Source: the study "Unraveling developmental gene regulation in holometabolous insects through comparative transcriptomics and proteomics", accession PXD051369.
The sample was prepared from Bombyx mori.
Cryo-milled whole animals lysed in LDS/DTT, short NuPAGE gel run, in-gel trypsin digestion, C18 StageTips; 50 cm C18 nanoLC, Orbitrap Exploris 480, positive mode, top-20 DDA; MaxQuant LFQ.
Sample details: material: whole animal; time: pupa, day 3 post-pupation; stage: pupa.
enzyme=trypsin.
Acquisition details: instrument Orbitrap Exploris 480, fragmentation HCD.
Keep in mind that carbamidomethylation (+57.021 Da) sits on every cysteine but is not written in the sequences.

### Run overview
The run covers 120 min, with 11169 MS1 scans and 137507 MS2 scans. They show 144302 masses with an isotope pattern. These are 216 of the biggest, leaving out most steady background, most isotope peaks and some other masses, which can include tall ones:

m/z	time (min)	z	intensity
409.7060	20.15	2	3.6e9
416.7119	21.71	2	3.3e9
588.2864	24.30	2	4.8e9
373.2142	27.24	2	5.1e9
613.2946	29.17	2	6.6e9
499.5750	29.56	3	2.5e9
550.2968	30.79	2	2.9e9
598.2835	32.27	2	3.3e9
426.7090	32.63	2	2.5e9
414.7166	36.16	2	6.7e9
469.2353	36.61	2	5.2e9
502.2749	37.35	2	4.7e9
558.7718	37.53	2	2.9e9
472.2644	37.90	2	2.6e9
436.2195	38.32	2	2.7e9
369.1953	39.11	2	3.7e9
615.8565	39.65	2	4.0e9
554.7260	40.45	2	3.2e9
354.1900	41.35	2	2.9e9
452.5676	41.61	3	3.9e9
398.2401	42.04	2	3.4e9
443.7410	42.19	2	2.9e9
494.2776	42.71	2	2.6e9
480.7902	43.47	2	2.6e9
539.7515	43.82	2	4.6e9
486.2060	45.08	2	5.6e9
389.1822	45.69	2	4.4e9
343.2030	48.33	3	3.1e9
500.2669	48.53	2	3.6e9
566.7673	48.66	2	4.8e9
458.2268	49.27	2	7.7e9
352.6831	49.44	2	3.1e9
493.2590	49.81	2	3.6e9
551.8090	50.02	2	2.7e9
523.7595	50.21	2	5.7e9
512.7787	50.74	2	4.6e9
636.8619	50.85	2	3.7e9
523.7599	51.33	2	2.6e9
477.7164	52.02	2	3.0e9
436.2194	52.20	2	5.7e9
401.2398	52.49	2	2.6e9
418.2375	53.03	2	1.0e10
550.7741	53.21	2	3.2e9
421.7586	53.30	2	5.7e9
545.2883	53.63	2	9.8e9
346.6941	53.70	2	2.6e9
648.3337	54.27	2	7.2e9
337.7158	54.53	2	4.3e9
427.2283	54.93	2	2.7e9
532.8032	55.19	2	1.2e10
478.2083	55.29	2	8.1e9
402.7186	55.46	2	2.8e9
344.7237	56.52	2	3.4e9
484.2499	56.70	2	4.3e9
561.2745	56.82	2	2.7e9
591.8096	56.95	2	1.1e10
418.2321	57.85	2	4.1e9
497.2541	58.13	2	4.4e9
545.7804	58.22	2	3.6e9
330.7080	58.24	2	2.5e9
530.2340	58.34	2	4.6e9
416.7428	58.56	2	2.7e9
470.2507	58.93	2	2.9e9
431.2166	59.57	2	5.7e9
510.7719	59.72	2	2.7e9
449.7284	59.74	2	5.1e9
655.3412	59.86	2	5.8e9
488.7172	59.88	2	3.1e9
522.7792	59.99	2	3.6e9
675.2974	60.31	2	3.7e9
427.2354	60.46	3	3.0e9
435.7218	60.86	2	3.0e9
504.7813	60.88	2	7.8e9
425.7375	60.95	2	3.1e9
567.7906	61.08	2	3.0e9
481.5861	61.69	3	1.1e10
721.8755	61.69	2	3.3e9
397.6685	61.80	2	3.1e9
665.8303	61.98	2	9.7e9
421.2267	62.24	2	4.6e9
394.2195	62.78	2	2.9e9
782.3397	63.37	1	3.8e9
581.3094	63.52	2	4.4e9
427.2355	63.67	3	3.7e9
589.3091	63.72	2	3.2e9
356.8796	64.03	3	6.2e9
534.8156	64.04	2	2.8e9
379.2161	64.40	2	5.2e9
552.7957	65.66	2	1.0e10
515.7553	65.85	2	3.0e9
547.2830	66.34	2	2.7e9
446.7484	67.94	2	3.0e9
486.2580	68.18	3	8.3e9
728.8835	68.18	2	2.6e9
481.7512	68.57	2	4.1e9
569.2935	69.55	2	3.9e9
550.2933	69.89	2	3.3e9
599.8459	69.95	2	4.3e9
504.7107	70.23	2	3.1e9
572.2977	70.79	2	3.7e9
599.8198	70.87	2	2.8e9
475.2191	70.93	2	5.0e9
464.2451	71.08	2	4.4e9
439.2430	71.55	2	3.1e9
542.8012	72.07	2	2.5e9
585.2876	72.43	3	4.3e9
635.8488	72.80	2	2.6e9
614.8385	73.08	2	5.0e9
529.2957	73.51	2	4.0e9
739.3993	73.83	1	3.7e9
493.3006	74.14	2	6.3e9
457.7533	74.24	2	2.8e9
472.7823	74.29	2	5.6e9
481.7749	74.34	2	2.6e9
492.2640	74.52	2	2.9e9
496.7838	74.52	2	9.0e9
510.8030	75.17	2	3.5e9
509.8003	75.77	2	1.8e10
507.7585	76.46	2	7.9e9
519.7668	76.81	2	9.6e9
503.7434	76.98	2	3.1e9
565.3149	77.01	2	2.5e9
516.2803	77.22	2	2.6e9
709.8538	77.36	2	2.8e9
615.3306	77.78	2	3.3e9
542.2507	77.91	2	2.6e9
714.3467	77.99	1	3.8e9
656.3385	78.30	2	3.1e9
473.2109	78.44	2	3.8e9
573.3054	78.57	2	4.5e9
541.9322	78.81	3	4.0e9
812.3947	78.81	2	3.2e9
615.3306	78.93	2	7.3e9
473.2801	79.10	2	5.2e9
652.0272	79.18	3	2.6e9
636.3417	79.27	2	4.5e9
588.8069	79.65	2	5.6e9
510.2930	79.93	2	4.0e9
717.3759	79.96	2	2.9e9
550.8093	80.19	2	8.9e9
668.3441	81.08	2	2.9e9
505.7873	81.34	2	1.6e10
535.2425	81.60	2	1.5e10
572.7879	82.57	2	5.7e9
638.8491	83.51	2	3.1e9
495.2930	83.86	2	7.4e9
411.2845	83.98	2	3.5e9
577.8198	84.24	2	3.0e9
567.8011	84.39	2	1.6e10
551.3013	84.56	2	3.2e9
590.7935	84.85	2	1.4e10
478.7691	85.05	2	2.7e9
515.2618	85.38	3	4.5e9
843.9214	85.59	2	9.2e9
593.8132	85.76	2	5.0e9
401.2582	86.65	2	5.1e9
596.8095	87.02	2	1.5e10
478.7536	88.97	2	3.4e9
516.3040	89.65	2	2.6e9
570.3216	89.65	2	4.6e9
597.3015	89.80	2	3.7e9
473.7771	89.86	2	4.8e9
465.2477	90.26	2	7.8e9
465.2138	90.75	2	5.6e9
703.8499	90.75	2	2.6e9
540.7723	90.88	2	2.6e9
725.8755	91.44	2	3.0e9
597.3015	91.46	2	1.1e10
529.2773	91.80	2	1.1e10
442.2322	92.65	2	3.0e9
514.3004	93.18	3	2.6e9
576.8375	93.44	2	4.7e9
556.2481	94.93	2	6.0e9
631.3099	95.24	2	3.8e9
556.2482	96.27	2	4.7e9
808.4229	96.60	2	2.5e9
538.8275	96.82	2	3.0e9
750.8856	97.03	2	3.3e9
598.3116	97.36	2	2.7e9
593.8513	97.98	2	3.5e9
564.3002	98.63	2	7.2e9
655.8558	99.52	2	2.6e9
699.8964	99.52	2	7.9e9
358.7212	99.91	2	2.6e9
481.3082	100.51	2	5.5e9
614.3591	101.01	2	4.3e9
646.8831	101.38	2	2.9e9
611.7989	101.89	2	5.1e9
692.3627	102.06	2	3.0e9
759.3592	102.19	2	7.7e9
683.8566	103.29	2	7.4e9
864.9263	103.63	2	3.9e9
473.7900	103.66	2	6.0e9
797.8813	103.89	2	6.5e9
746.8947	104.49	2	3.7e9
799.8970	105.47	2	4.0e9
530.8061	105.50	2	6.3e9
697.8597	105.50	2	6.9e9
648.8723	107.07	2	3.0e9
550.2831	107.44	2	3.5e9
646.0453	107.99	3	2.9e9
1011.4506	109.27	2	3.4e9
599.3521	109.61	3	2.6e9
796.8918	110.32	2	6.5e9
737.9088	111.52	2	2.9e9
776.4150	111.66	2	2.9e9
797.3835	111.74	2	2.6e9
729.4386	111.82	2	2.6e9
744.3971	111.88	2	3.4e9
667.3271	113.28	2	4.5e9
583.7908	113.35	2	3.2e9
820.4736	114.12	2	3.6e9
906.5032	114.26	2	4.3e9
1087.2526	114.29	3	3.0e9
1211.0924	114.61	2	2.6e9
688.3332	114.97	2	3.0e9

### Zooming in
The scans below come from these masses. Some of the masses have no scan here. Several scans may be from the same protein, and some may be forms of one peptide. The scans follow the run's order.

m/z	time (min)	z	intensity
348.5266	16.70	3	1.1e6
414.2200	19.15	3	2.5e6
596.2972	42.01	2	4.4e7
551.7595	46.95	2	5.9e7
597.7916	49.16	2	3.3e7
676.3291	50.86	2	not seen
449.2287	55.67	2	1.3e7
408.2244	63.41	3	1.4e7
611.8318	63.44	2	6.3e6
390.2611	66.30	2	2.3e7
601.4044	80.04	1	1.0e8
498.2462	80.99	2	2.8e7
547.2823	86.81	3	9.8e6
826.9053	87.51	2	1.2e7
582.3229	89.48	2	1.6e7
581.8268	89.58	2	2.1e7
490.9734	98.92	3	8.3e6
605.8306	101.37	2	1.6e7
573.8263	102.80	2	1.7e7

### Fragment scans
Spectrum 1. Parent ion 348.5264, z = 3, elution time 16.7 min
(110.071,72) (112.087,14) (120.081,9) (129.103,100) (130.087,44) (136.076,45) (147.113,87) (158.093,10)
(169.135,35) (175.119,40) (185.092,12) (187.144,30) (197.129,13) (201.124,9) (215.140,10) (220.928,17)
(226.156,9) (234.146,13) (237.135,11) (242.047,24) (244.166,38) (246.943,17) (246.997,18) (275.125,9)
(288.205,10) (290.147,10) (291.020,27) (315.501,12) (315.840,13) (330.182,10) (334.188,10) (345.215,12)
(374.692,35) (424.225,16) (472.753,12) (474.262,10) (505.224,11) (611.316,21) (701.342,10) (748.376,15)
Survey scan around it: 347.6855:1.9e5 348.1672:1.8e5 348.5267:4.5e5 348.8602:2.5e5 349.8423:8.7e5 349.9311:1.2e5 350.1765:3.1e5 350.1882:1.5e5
Annotation: 147.113 [y1], 244.166 [y2], 345.215 [y3], 474.262 [y4], 611.316 [y5], 748.376 [y6], 374.692 [y6 2+], 424.225 [y7 2+], 472.753 [y8 2+], 197.129 [b2], 129.103 [y1-H2O], 130.087 [y1-NH3], 226.156 [y2-H2O], 169.135 [a2], 237.135 [internal VH], 275.125 [internal HH], 334.188 [internal PVH], 701.342 [internal PVHHET], 110.071 [immonium H]
Leading candidate: VPVHHETPK
Confidence: 99%
Source protein: BAG domain-containing protein Samui (Samui, Q9BLJ6)

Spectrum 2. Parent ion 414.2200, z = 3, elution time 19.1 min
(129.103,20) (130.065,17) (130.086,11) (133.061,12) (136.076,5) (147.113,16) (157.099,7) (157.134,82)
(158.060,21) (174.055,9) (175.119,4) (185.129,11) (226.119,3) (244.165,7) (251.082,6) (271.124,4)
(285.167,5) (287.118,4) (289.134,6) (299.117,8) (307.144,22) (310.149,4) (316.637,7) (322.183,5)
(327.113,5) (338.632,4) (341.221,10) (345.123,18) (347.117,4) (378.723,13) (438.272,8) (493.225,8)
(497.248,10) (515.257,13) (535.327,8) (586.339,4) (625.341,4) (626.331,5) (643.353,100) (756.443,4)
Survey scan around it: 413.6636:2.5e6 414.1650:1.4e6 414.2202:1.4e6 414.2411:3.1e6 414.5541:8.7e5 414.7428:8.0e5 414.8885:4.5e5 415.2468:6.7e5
Annotation: 147.113 [y1], 244.165 [y2], 341.221 [y3], 438.272 [y4], 535.327 [y5], 129.103 [y1-H2O], 130.086 [y1-NH3], 157.099 [a2]
Leading candidate: SPQQHQPPPPK
Confidence: 90%
Source protein: BAG domain-containing protein Samui (Samui, Q9BLJ6)

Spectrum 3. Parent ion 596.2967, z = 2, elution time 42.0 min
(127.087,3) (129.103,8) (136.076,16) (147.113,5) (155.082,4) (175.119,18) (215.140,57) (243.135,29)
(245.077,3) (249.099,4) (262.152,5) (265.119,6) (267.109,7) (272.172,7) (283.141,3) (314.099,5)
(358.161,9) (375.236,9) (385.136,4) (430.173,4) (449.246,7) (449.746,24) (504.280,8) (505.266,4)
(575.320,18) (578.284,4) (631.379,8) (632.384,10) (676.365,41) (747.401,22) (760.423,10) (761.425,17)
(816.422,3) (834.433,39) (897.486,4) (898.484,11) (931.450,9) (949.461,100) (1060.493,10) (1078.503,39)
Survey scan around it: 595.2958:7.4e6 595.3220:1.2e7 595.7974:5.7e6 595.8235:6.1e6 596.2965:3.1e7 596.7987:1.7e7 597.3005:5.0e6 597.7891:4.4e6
Annotation: 175.119 [y1], 262.152 [y2], 375.236 [y3], 504.280 [y4], 575.320 [y5], 676.365 [y6], 747.401 [y7], 834.433 [y8], 949.461 [y9], 1078.503 [y10], 243.135 [b2], 358.161 [b3], 816.422 [y8-H2O], 931.450 [y9-H2O], 1060.493 [y10-H2O], 215.140 [a2], 245.077 [internal ED]
Leading candidate: IEDSATAEISR
Confidence: 99%
Source protein: malate synthase (A0A8R2CA56)
Further peaks fit a co-eluting peptide: YEHETELLR [z=2] - 430.173 [b3], 631.379 [y5], 760.423 [y6], 897.486 [y7]

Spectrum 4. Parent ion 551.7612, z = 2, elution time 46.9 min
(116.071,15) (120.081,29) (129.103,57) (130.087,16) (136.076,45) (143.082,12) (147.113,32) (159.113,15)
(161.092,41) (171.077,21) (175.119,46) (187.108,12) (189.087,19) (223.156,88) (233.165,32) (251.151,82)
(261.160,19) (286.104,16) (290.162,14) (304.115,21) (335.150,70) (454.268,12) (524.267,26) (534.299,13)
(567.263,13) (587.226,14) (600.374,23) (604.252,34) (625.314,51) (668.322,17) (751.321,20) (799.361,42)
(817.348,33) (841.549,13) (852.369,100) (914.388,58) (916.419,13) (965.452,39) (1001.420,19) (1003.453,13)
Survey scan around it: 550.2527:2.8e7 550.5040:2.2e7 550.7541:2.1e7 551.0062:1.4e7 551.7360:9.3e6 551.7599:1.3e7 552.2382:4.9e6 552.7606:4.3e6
Annotation: 175.119 [y1], 817.348 [y6], 916.419 [y7], 1003.453 [y8], 187.108 [b2], 159.113 [a2], 136.076 [immonium Y]
Leading candidate: VSVSYDNYR
Confidence: 90%
Source protein: Serine/threonine-protein kinase RIO3 (A0A8R2AKY5)

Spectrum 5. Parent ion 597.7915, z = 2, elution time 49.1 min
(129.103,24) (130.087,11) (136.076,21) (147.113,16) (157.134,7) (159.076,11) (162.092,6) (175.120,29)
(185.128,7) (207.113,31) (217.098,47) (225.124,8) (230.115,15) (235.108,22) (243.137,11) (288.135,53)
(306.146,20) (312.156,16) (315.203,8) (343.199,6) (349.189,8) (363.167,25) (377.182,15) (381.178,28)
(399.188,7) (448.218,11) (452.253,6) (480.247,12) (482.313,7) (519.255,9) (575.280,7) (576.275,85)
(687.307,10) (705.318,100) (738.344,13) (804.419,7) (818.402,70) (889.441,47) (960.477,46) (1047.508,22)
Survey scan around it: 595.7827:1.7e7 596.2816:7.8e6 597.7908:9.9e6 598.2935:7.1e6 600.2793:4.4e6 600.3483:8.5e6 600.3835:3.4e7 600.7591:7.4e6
Annotation: 175.120 [y1], 448.218 [y4], 519.255 [y5], 576.275 [y6], 705.318 [y7], 818.402 [y8], 889.441 [y9], 960.477 [y10], 1047.508 [y11], 235.108 [b2], 306.146 [b3], 377.182 [b4], 687.307 [y7-H2O], 217.098 [b2-H2O], 288.135 [b3-H2O], 207.113 [a2], 349.189 [a4], 157.134 [internal AL-CO], 159.076 [internal SA], 185.128 [internal AL], 225.124 [internal LE-H2O], 230.115 [internal SAA], 243.137 [internal LE], 343.199 [internal SAAL]
Leading candidate: FSAALEGASGER
Confidence: 99%
Source protein: malate synthase (A0A8R2CA56)

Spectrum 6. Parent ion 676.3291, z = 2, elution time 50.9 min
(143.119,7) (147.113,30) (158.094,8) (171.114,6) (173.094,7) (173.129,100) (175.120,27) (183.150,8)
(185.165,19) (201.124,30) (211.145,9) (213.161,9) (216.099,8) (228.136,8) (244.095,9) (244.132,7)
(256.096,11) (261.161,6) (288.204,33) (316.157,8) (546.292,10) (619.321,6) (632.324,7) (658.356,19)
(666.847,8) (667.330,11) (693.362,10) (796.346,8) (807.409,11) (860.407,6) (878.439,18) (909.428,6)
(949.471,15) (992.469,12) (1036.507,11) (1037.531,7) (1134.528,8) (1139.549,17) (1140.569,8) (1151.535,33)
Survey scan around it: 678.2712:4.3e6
Annotation: 147.113 [y1], 546.292 [y5], 693.362 [y6], 807.409 [y7], 878.439 [y8], 949.471 [y9], 1036.507 [y10], 1151.535 [y11], 201.124 [b2], 173.129 [a2], 667.330 [precursor-H2O 2+], 216.099 [internal NE-CO], 244.095 [internal NE]
Leading candidate: TVDSAANFGNEVK
Confidence: 99%
Source protein: Serine/threonine-protein kinase RIO3 (A0A8R2AKY5)

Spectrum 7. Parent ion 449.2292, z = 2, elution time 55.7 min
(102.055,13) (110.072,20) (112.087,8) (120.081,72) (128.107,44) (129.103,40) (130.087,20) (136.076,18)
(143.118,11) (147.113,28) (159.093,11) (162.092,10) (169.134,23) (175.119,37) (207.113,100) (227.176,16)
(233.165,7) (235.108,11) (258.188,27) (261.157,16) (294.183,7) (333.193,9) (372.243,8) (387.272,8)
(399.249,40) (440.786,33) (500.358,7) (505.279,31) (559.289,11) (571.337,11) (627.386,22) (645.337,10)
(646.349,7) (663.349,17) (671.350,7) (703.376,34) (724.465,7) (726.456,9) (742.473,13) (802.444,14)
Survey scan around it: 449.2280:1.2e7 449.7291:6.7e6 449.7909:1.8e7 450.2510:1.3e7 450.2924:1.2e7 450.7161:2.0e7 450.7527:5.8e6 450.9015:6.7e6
Annotation: 147.113 [y1], 261.157 [y2], 505.279 [y4], 663.349 [y6], 235.108 [b2], 129.103 [y1-H2O], 130.087 [y1-NH3], 645.337 [y6-H2O], 207.113 [a2], 120.081 [immonium F]
Leading candidate: SFGTPFNK
Confidence: 99%
Source protein: BAG domain-containing protein Samui (Samui, Q9BLJ6)

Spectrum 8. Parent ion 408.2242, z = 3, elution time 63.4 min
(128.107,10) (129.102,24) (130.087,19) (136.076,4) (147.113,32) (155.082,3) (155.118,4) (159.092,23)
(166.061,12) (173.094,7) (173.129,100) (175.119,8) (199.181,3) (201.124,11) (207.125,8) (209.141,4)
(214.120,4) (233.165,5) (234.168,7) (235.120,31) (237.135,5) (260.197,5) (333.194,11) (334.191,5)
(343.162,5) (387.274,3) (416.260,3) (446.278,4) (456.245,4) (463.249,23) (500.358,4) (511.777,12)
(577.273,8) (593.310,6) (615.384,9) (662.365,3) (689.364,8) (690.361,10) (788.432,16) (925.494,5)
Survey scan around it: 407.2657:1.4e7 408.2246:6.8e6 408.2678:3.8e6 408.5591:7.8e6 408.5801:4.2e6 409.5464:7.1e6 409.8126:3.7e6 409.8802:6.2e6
Annotation: 147.113 [y1], 333.194 [y2], 446.278 [y3], 689.364 [y5], 788.432 [y6], 925.494 [y7], 463.249 [y7 2+], 511.777 [y8 2+], 201.124 [b2], 129.102 [y1-H2O], 130.087 [y1-NH3], 173.129 [a2], 207.125 [internal PH-CO], 209.141 [internal HV-CO], 214.120 [internal VN], 235.120 [internal PH], 237.135 [internal HV], 334.191 [internal VPH], 343.162 [internal VNE], 456.245 [internal VNEL], 577.273 [internal PHVNE], 690.361 [internal PHVNEL], 159.092 [immonium W]
Leading candidate: TVPHVNELWK
Confidence: 99%
Source protein: malate synthase (A0A8R2CA56)

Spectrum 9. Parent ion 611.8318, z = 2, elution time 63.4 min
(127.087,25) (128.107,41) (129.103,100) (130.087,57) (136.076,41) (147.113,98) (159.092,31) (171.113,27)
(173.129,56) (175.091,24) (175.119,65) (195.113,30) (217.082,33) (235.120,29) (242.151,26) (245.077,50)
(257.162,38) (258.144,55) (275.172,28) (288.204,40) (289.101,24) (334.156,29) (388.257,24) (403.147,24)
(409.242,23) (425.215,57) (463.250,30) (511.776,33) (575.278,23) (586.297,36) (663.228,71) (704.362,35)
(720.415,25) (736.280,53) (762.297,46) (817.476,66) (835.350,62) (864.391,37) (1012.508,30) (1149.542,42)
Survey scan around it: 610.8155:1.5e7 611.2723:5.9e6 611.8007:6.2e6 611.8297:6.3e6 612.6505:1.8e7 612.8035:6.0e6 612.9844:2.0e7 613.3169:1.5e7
Same neutral mass as scan 8, at another charge and at about the same time. Shared peaks include that scan's y1, y7 2+ and y8 2+.
Annotation: 147.113 [y1], 463.250 [y7 2+], 511.776 [y8 2+], 129.103 [y1-H2O], 130.087 [y1-NH3], 173.129 [a2], 159.092 [immonium W]
Leading candidate: TVPHVNELWK
Confidence: 90%
Source protein: malate synthase (A0A8R2CA56)

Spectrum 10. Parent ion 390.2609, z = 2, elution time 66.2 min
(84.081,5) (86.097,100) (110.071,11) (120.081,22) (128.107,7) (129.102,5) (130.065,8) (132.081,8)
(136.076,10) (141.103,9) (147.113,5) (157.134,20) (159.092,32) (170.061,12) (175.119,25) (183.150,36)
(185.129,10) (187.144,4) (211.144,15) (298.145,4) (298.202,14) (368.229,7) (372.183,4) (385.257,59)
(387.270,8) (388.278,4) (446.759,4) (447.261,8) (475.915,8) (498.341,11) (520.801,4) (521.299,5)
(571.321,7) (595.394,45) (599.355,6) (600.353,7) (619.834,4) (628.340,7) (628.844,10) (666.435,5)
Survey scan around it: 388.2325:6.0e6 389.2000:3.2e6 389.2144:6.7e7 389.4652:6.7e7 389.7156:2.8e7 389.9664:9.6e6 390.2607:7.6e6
Annotation: 175.119 [y1], 385.257 [y3], 498.341 [y4], 595.394 [y5], 298.202 [y5 2+], 666.435 [y6], 185.129 [b2], 368.229 [y3-NH3], 157.134 [a2], 183.150 [internal PL-CO], 211.144 [internal PL], 86.097 [immonium L/I]
Leading candidate: IAPLPIR
Confidence: 99%
Source protein: malate synthase (A0A8R2CA56)

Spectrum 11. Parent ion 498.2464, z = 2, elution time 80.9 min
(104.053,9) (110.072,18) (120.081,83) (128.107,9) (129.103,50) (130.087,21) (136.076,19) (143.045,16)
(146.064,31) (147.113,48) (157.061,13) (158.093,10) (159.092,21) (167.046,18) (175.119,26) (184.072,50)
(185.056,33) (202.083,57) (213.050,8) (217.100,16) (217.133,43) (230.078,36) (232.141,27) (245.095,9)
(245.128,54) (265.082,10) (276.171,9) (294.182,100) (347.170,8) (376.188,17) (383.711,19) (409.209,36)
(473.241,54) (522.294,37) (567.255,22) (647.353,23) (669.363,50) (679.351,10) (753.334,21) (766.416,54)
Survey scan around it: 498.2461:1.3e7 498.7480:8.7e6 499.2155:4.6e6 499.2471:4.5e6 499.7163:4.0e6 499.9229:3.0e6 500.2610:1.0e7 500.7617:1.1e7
Annotation: 147.113 [y1], 294.182 [y2], 409.209 [y3], 522.294 [y4], 669.363 [y5], 766.416 [y6], 383.711 [y6 2+], 230.078 [b2], 129.103 [y1-H2O], 130.087 [y1-NH3], 276.171 [y2-H2O], 213.050 [b2-NH3], 202.083 [a2], 217.133 [internal PF-CO], 245.128 [internal PF], 376.188 [internal FID], 473.241 [internal DPFI], 120.081 [immonium F]
Leading candidate: NDPFIDFK
Confidence: 99%
Source protein: malate synthase (A0A8R2CA56)

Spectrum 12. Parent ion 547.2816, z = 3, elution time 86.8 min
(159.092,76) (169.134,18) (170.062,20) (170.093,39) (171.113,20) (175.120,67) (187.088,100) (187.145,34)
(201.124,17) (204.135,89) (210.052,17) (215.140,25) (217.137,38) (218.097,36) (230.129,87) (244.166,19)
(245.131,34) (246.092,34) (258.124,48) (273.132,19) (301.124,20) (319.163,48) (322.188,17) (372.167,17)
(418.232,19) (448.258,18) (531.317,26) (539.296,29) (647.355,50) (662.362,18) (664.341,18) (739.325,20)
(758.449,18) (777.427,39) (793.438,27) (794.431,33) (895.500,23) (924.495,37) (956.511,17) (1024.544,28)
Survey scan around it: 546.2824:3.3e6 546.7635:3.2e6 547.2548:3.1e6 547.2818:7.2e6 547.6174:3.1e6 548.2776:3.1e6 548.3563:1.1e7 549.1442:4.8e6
Annotation: 204.135 [y2], 319.163 [y3], 418.232 [y4], 531.317 [y5], 758.449 [y7], 895.500 [y8], 448.258 [y8 2+], 1024.544 [y9], 258.124 [b2], 372.167 [b3], 230.129 [a2], 159.092 [immonium W]
Leading candidate: AWNMIEHNILVDGK
Confidence: 99%
Source protein: malate synthase (A0A8R2CA56)

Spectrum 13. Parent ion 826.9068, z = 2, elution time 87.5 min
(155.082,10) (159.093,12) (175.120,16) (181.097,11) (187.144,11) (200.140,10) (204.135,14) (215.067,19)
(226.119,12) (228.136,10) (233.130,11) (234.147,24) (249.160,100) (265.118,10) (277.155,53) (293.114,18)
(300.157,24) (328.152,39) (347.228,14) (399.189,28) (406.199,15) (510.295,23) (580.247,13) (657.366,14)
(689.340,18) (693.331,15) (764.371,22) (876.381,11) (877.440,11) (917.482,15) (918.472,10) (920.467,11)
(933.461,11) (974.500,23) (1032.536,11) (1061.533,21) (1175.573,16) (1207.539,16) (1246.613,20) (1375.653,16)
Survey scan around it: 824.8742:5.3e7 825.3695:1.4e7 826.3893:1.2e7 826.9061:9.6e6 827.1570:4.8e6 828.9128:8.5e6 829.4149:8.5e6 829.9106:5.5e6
Annotation: 234.147 [y2], 347.228 [y3], 510.295 [y4], 657.366 [y5], 917.482 [y7], 974.500 [y8], 1061.533 [y9], 1175.573 [y10], 1246.613 [y11], 1375.653 [y12], 277.155 [b2], 406.199 [b3], 249.160 [a2], 155.082 [internal GP], 265.118 [internal YE-CO], 293.114 [internal YE]
Leading candidate: LYEANSGPYFYLSK via the M+1 peak
Confidence: 99%
Source protein: malate synthase (A0A8R2CA56)

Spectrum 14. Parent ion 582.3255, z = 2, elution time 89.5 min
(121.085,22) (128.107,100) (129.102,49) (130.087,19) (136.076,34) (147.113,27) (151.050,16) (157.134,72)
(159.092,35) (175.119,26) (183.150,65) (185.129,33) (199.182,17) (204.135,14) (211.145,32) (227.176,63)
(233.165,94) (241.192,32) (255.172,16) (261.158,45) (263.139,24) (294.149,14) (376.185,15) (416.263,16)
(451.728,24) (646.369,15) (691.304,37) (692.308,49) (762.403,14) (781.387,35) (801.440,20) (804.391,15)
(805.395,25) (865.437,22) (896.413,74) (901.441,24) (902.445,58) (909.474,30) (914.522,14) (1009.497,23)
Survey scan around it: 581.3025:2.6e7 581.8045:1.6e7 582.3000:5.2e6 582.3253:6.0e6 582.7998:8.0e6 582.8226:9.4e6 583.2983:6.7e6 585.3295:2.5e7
Annotation: 147.113 [y1], 294.149 [y2], 865.437 [y7], 185.129 [b2], 129.102 [y1-H2O], 130.087 [y1-NH3], 801.440 [y7-CH4SO], 914.522 [y8-CH4SO], 157.134 [a2]
Leading candidate: AIISEILEM[+15.9949]K via the M+1 peak
Confidence: 75%
Source protein: malate synthase (A0A8R2CA56), if the peptide is right

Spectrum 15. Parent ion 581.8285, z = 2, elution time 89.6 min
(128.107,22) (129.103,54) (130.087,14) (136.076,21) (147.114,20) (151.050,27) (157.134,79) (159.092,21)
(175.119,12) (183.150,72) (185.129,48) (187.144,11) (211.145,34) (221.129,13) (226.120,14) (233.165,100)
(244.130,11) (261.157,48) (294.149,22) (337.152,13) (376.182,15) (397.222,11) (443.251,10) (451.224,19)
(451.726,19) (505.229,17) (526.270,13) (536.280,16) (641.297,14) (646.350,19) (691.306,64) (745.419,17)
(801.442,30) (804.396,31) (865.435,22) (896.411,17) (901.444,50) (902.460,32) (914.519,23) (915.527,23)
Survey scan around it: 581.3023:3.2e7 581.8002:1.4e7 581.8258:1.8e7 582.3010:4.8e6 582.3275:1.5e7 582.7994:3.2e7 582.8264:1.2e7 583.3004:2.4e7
Annotation: 147.114 [y1], 294.149 [y2], 536.280 [y4], 865.435 [y7], 185.129 [b2], 129.103 [y1-H2O], 130.087 [y1-NH3], 801.442 [y7-CH4SO], 914.519 [y8-CH4SO], 157.134 [a2], 915.527 [y8-CH4SO 13C]
Leading candidate: AIISEILEM[+15.9949]K
Confidence: 90%
Source protein: malate synthase (A0A8R2CA56)

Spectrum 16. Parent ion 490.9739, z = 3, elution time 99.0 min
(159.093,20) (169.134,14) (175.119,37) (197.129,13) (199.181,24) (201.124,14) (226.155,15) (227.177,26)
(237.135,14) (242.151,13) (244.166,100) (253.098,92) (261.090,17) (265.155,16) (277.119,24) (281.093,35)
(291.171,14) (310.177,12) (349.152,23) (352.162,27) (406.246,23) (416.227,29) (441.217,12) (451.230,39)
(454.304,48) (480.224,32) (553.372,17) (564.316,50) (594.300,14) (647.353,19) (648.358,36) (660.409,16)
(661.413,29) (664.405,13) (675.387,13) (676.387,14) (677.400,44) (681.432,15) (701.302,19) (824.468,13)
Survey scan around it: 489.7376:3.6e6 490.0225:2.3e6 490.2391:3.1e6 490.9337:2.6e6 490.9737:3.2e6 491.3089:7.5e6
Annotation: 244.166 [y2], 454.304 [y4], 553.372 [y5], 681.432 [y6], 237.135 [b2], 352.162 [b3], 451.230 [b4], 564.316 [b5], 677.400 [b6], 226.155 [y2-H2O], 664.405 [y6-NH3]
Leading candidate: VHDVILLQVPLPK
Confidence: 99%
Source protein: malate synthase (A0A8R2CA56)

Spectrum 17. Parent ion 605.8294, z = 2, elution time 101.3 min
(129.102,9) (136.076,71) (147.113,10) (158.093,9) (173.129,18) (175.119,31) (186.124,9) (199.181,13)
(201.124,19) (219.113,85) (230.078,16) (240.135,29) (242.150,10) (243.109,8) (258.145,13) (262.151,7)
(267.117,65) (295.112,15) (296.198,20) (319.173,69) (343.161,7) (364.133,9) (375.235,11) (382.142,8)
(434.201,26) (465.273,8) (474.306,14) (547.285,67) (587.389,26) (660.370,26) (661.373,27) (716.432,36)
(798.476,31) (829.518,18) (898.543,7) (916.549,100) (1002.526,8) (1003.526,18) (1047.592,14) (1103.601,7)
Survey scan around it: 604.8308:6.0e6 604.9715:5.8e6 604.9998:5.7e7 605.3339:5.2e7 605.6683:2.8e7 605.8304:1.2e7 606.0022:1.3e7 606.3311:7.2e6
Annotation: 175.119 [y1], 262.151 [y2], 375.235 [y3], 474.306 [y4], 587.389 [y5], 716.432 [y6], 829.518 [y7], 916.549 [y8], 1047.592 [y9], 295.112 [b2], 382.142 [b3], 158.093 [y1-NH3], 898.543 [y8-H2O], 364.133 [b3-H2O], 267.117 [a2], 173.129 [internal SL-CO], 201.124 [internal SL], 136.076 [immonium Y]
Leading candidate: YMSLELVLSR
Confidence: 99%
Source protein: malate synthase (A0A8R2CA56)

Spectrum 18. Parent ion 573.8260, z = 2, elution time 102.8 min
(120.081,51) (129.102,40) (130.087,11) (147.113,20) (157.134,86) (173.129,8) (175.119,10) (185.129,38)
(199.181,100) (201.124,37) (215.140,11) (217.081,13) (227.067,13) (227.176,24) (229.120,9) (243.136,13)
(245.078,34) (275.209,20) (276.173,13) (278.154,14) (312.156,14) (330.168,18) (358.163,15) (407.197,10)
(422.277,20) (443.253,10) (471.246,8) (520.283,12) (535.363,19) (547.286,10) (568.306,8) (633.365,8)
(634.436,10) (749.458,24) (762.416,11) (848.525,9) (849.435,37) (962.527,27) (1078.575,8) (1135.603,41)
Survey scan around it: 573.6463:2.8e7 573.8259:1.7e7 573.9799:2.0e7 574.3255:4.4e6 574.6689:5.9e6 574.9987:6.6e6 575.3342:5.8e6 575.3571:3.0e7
Against scan 15, this peptide measures about 16.00 Da lighter. Recurring here: scan 15's b2 and y1. Shifted by that mass: scan 15's y4 to 520.283, y7 to 849.435.
Annotation: 147.113 [y1], 278.154 [y2], 407.197 [y3], 520.283 [y4], 633.365 [y5], 762.416 [y6], 849.435 [y7], 962.527 [y8], 185.129 [b2], 129.102 [y1-H2O], 130.087 [y1-NH3], 157.134 [a2], 312.156 [internal ISE-H2O], 330.168 [internal ISE], 443.253 [internal IISE]
Leading candidate: AIISEILEMK
Confidence: 99%
Source protein: malate synthase (A0A8R2CA56)
Further peaks fit a co-eluting peptide: LIEDIGDDVDVLFKK [z=3] - 227.176 [b2], 275.209 [y2], 422.277 [y3], 471.246 [b4], 535.363 [y4], 749.458 [y6], 848.525 [y7], 1078.575 [y9], 1135.603 [y10]

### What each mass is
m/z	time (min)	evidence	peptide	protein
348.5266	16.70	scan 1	VPVHHETPK	Samui
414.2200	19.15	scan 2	SPQQHQPPPPK	Samui
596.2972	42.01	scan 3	IEDSATAEISR	malate synthase (A0A8R2CA56)
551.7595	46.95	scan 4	VSVSYDNYR	Serine/threonine-protein kinase RIO3 (A0A8R2AKY5)
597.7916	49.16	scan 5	FSAALEGASGER	malate synthase (A0A8R2CA56)
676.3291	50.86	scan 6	TVDSAANFGNEVK	Serine/threonine-protein kinase RIO3 (A0A8R2AKY5)
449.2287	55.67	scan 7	SFGTPFNK	Samui
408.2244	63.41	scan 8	TVPHVNELWK	malate synthase (A0A8R2CA56)
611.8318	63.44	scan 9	TVPHVNELWK	malate synthase (A0A8R2CA56)
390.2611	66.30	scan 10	IAPLPIR	malate synthase (A0A8R2CA56)
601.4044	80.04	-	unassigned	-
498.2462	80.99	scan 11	NDPFIDFK	malate synthase (A0A8R2CA56)
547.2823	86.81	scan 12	AWNMIEHNILVDGK	malate synthase (A0A8R2CA56)
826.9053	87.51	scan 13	LYEANSGPYFYLSK via the M+1 peak	malate synthase (A0A8R2CA56)
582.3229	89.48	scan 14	AIISEILEM[+15.9949]K via the M+1 peak (uncertain)	malate synthase (A0A8R2CA56), if the peptide is right
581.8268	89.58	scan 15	AIISEILEM[+15.9949]K	malate synthase (A0A8R2CA56)
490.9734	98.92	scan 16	VHDVILLQVPLPK	malate synthase (A0A8R2CA56)
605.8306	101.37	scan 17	YMSLELVLSR	malate synthase (A0A8R2CA56)
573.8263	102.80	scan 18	AIISEILEMK	malate synthase (A0A8R2CA56)

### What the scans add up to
- Scans 1, 2 and 7: 3 peptides of BAG domain-containing protein Samui (Samui, Q9BLJ6). These scans cover residues 265-272, 314-322 and 332-342 of its 677 residues.
- Scans 3, 5, 8, 9, 10, 11, 12, 13, 15, 16, 17 and 18: 10 peptides of malate synthase (A0A8R2CA56). These scans cover residues 2-14, 58-65, 77-83, 162-175, 195-208, 342-351, 369-378, 440-450, 459-470 and 506-515 of its 543 residues. Scan 14 may belong here too.
- Scans 4 and 6: 2 peptides of Serine/threonine-protein kinase RIO3 (A0A8R2AKY5). These scans cover residues 104-112 and 539-551 of its 601 residues.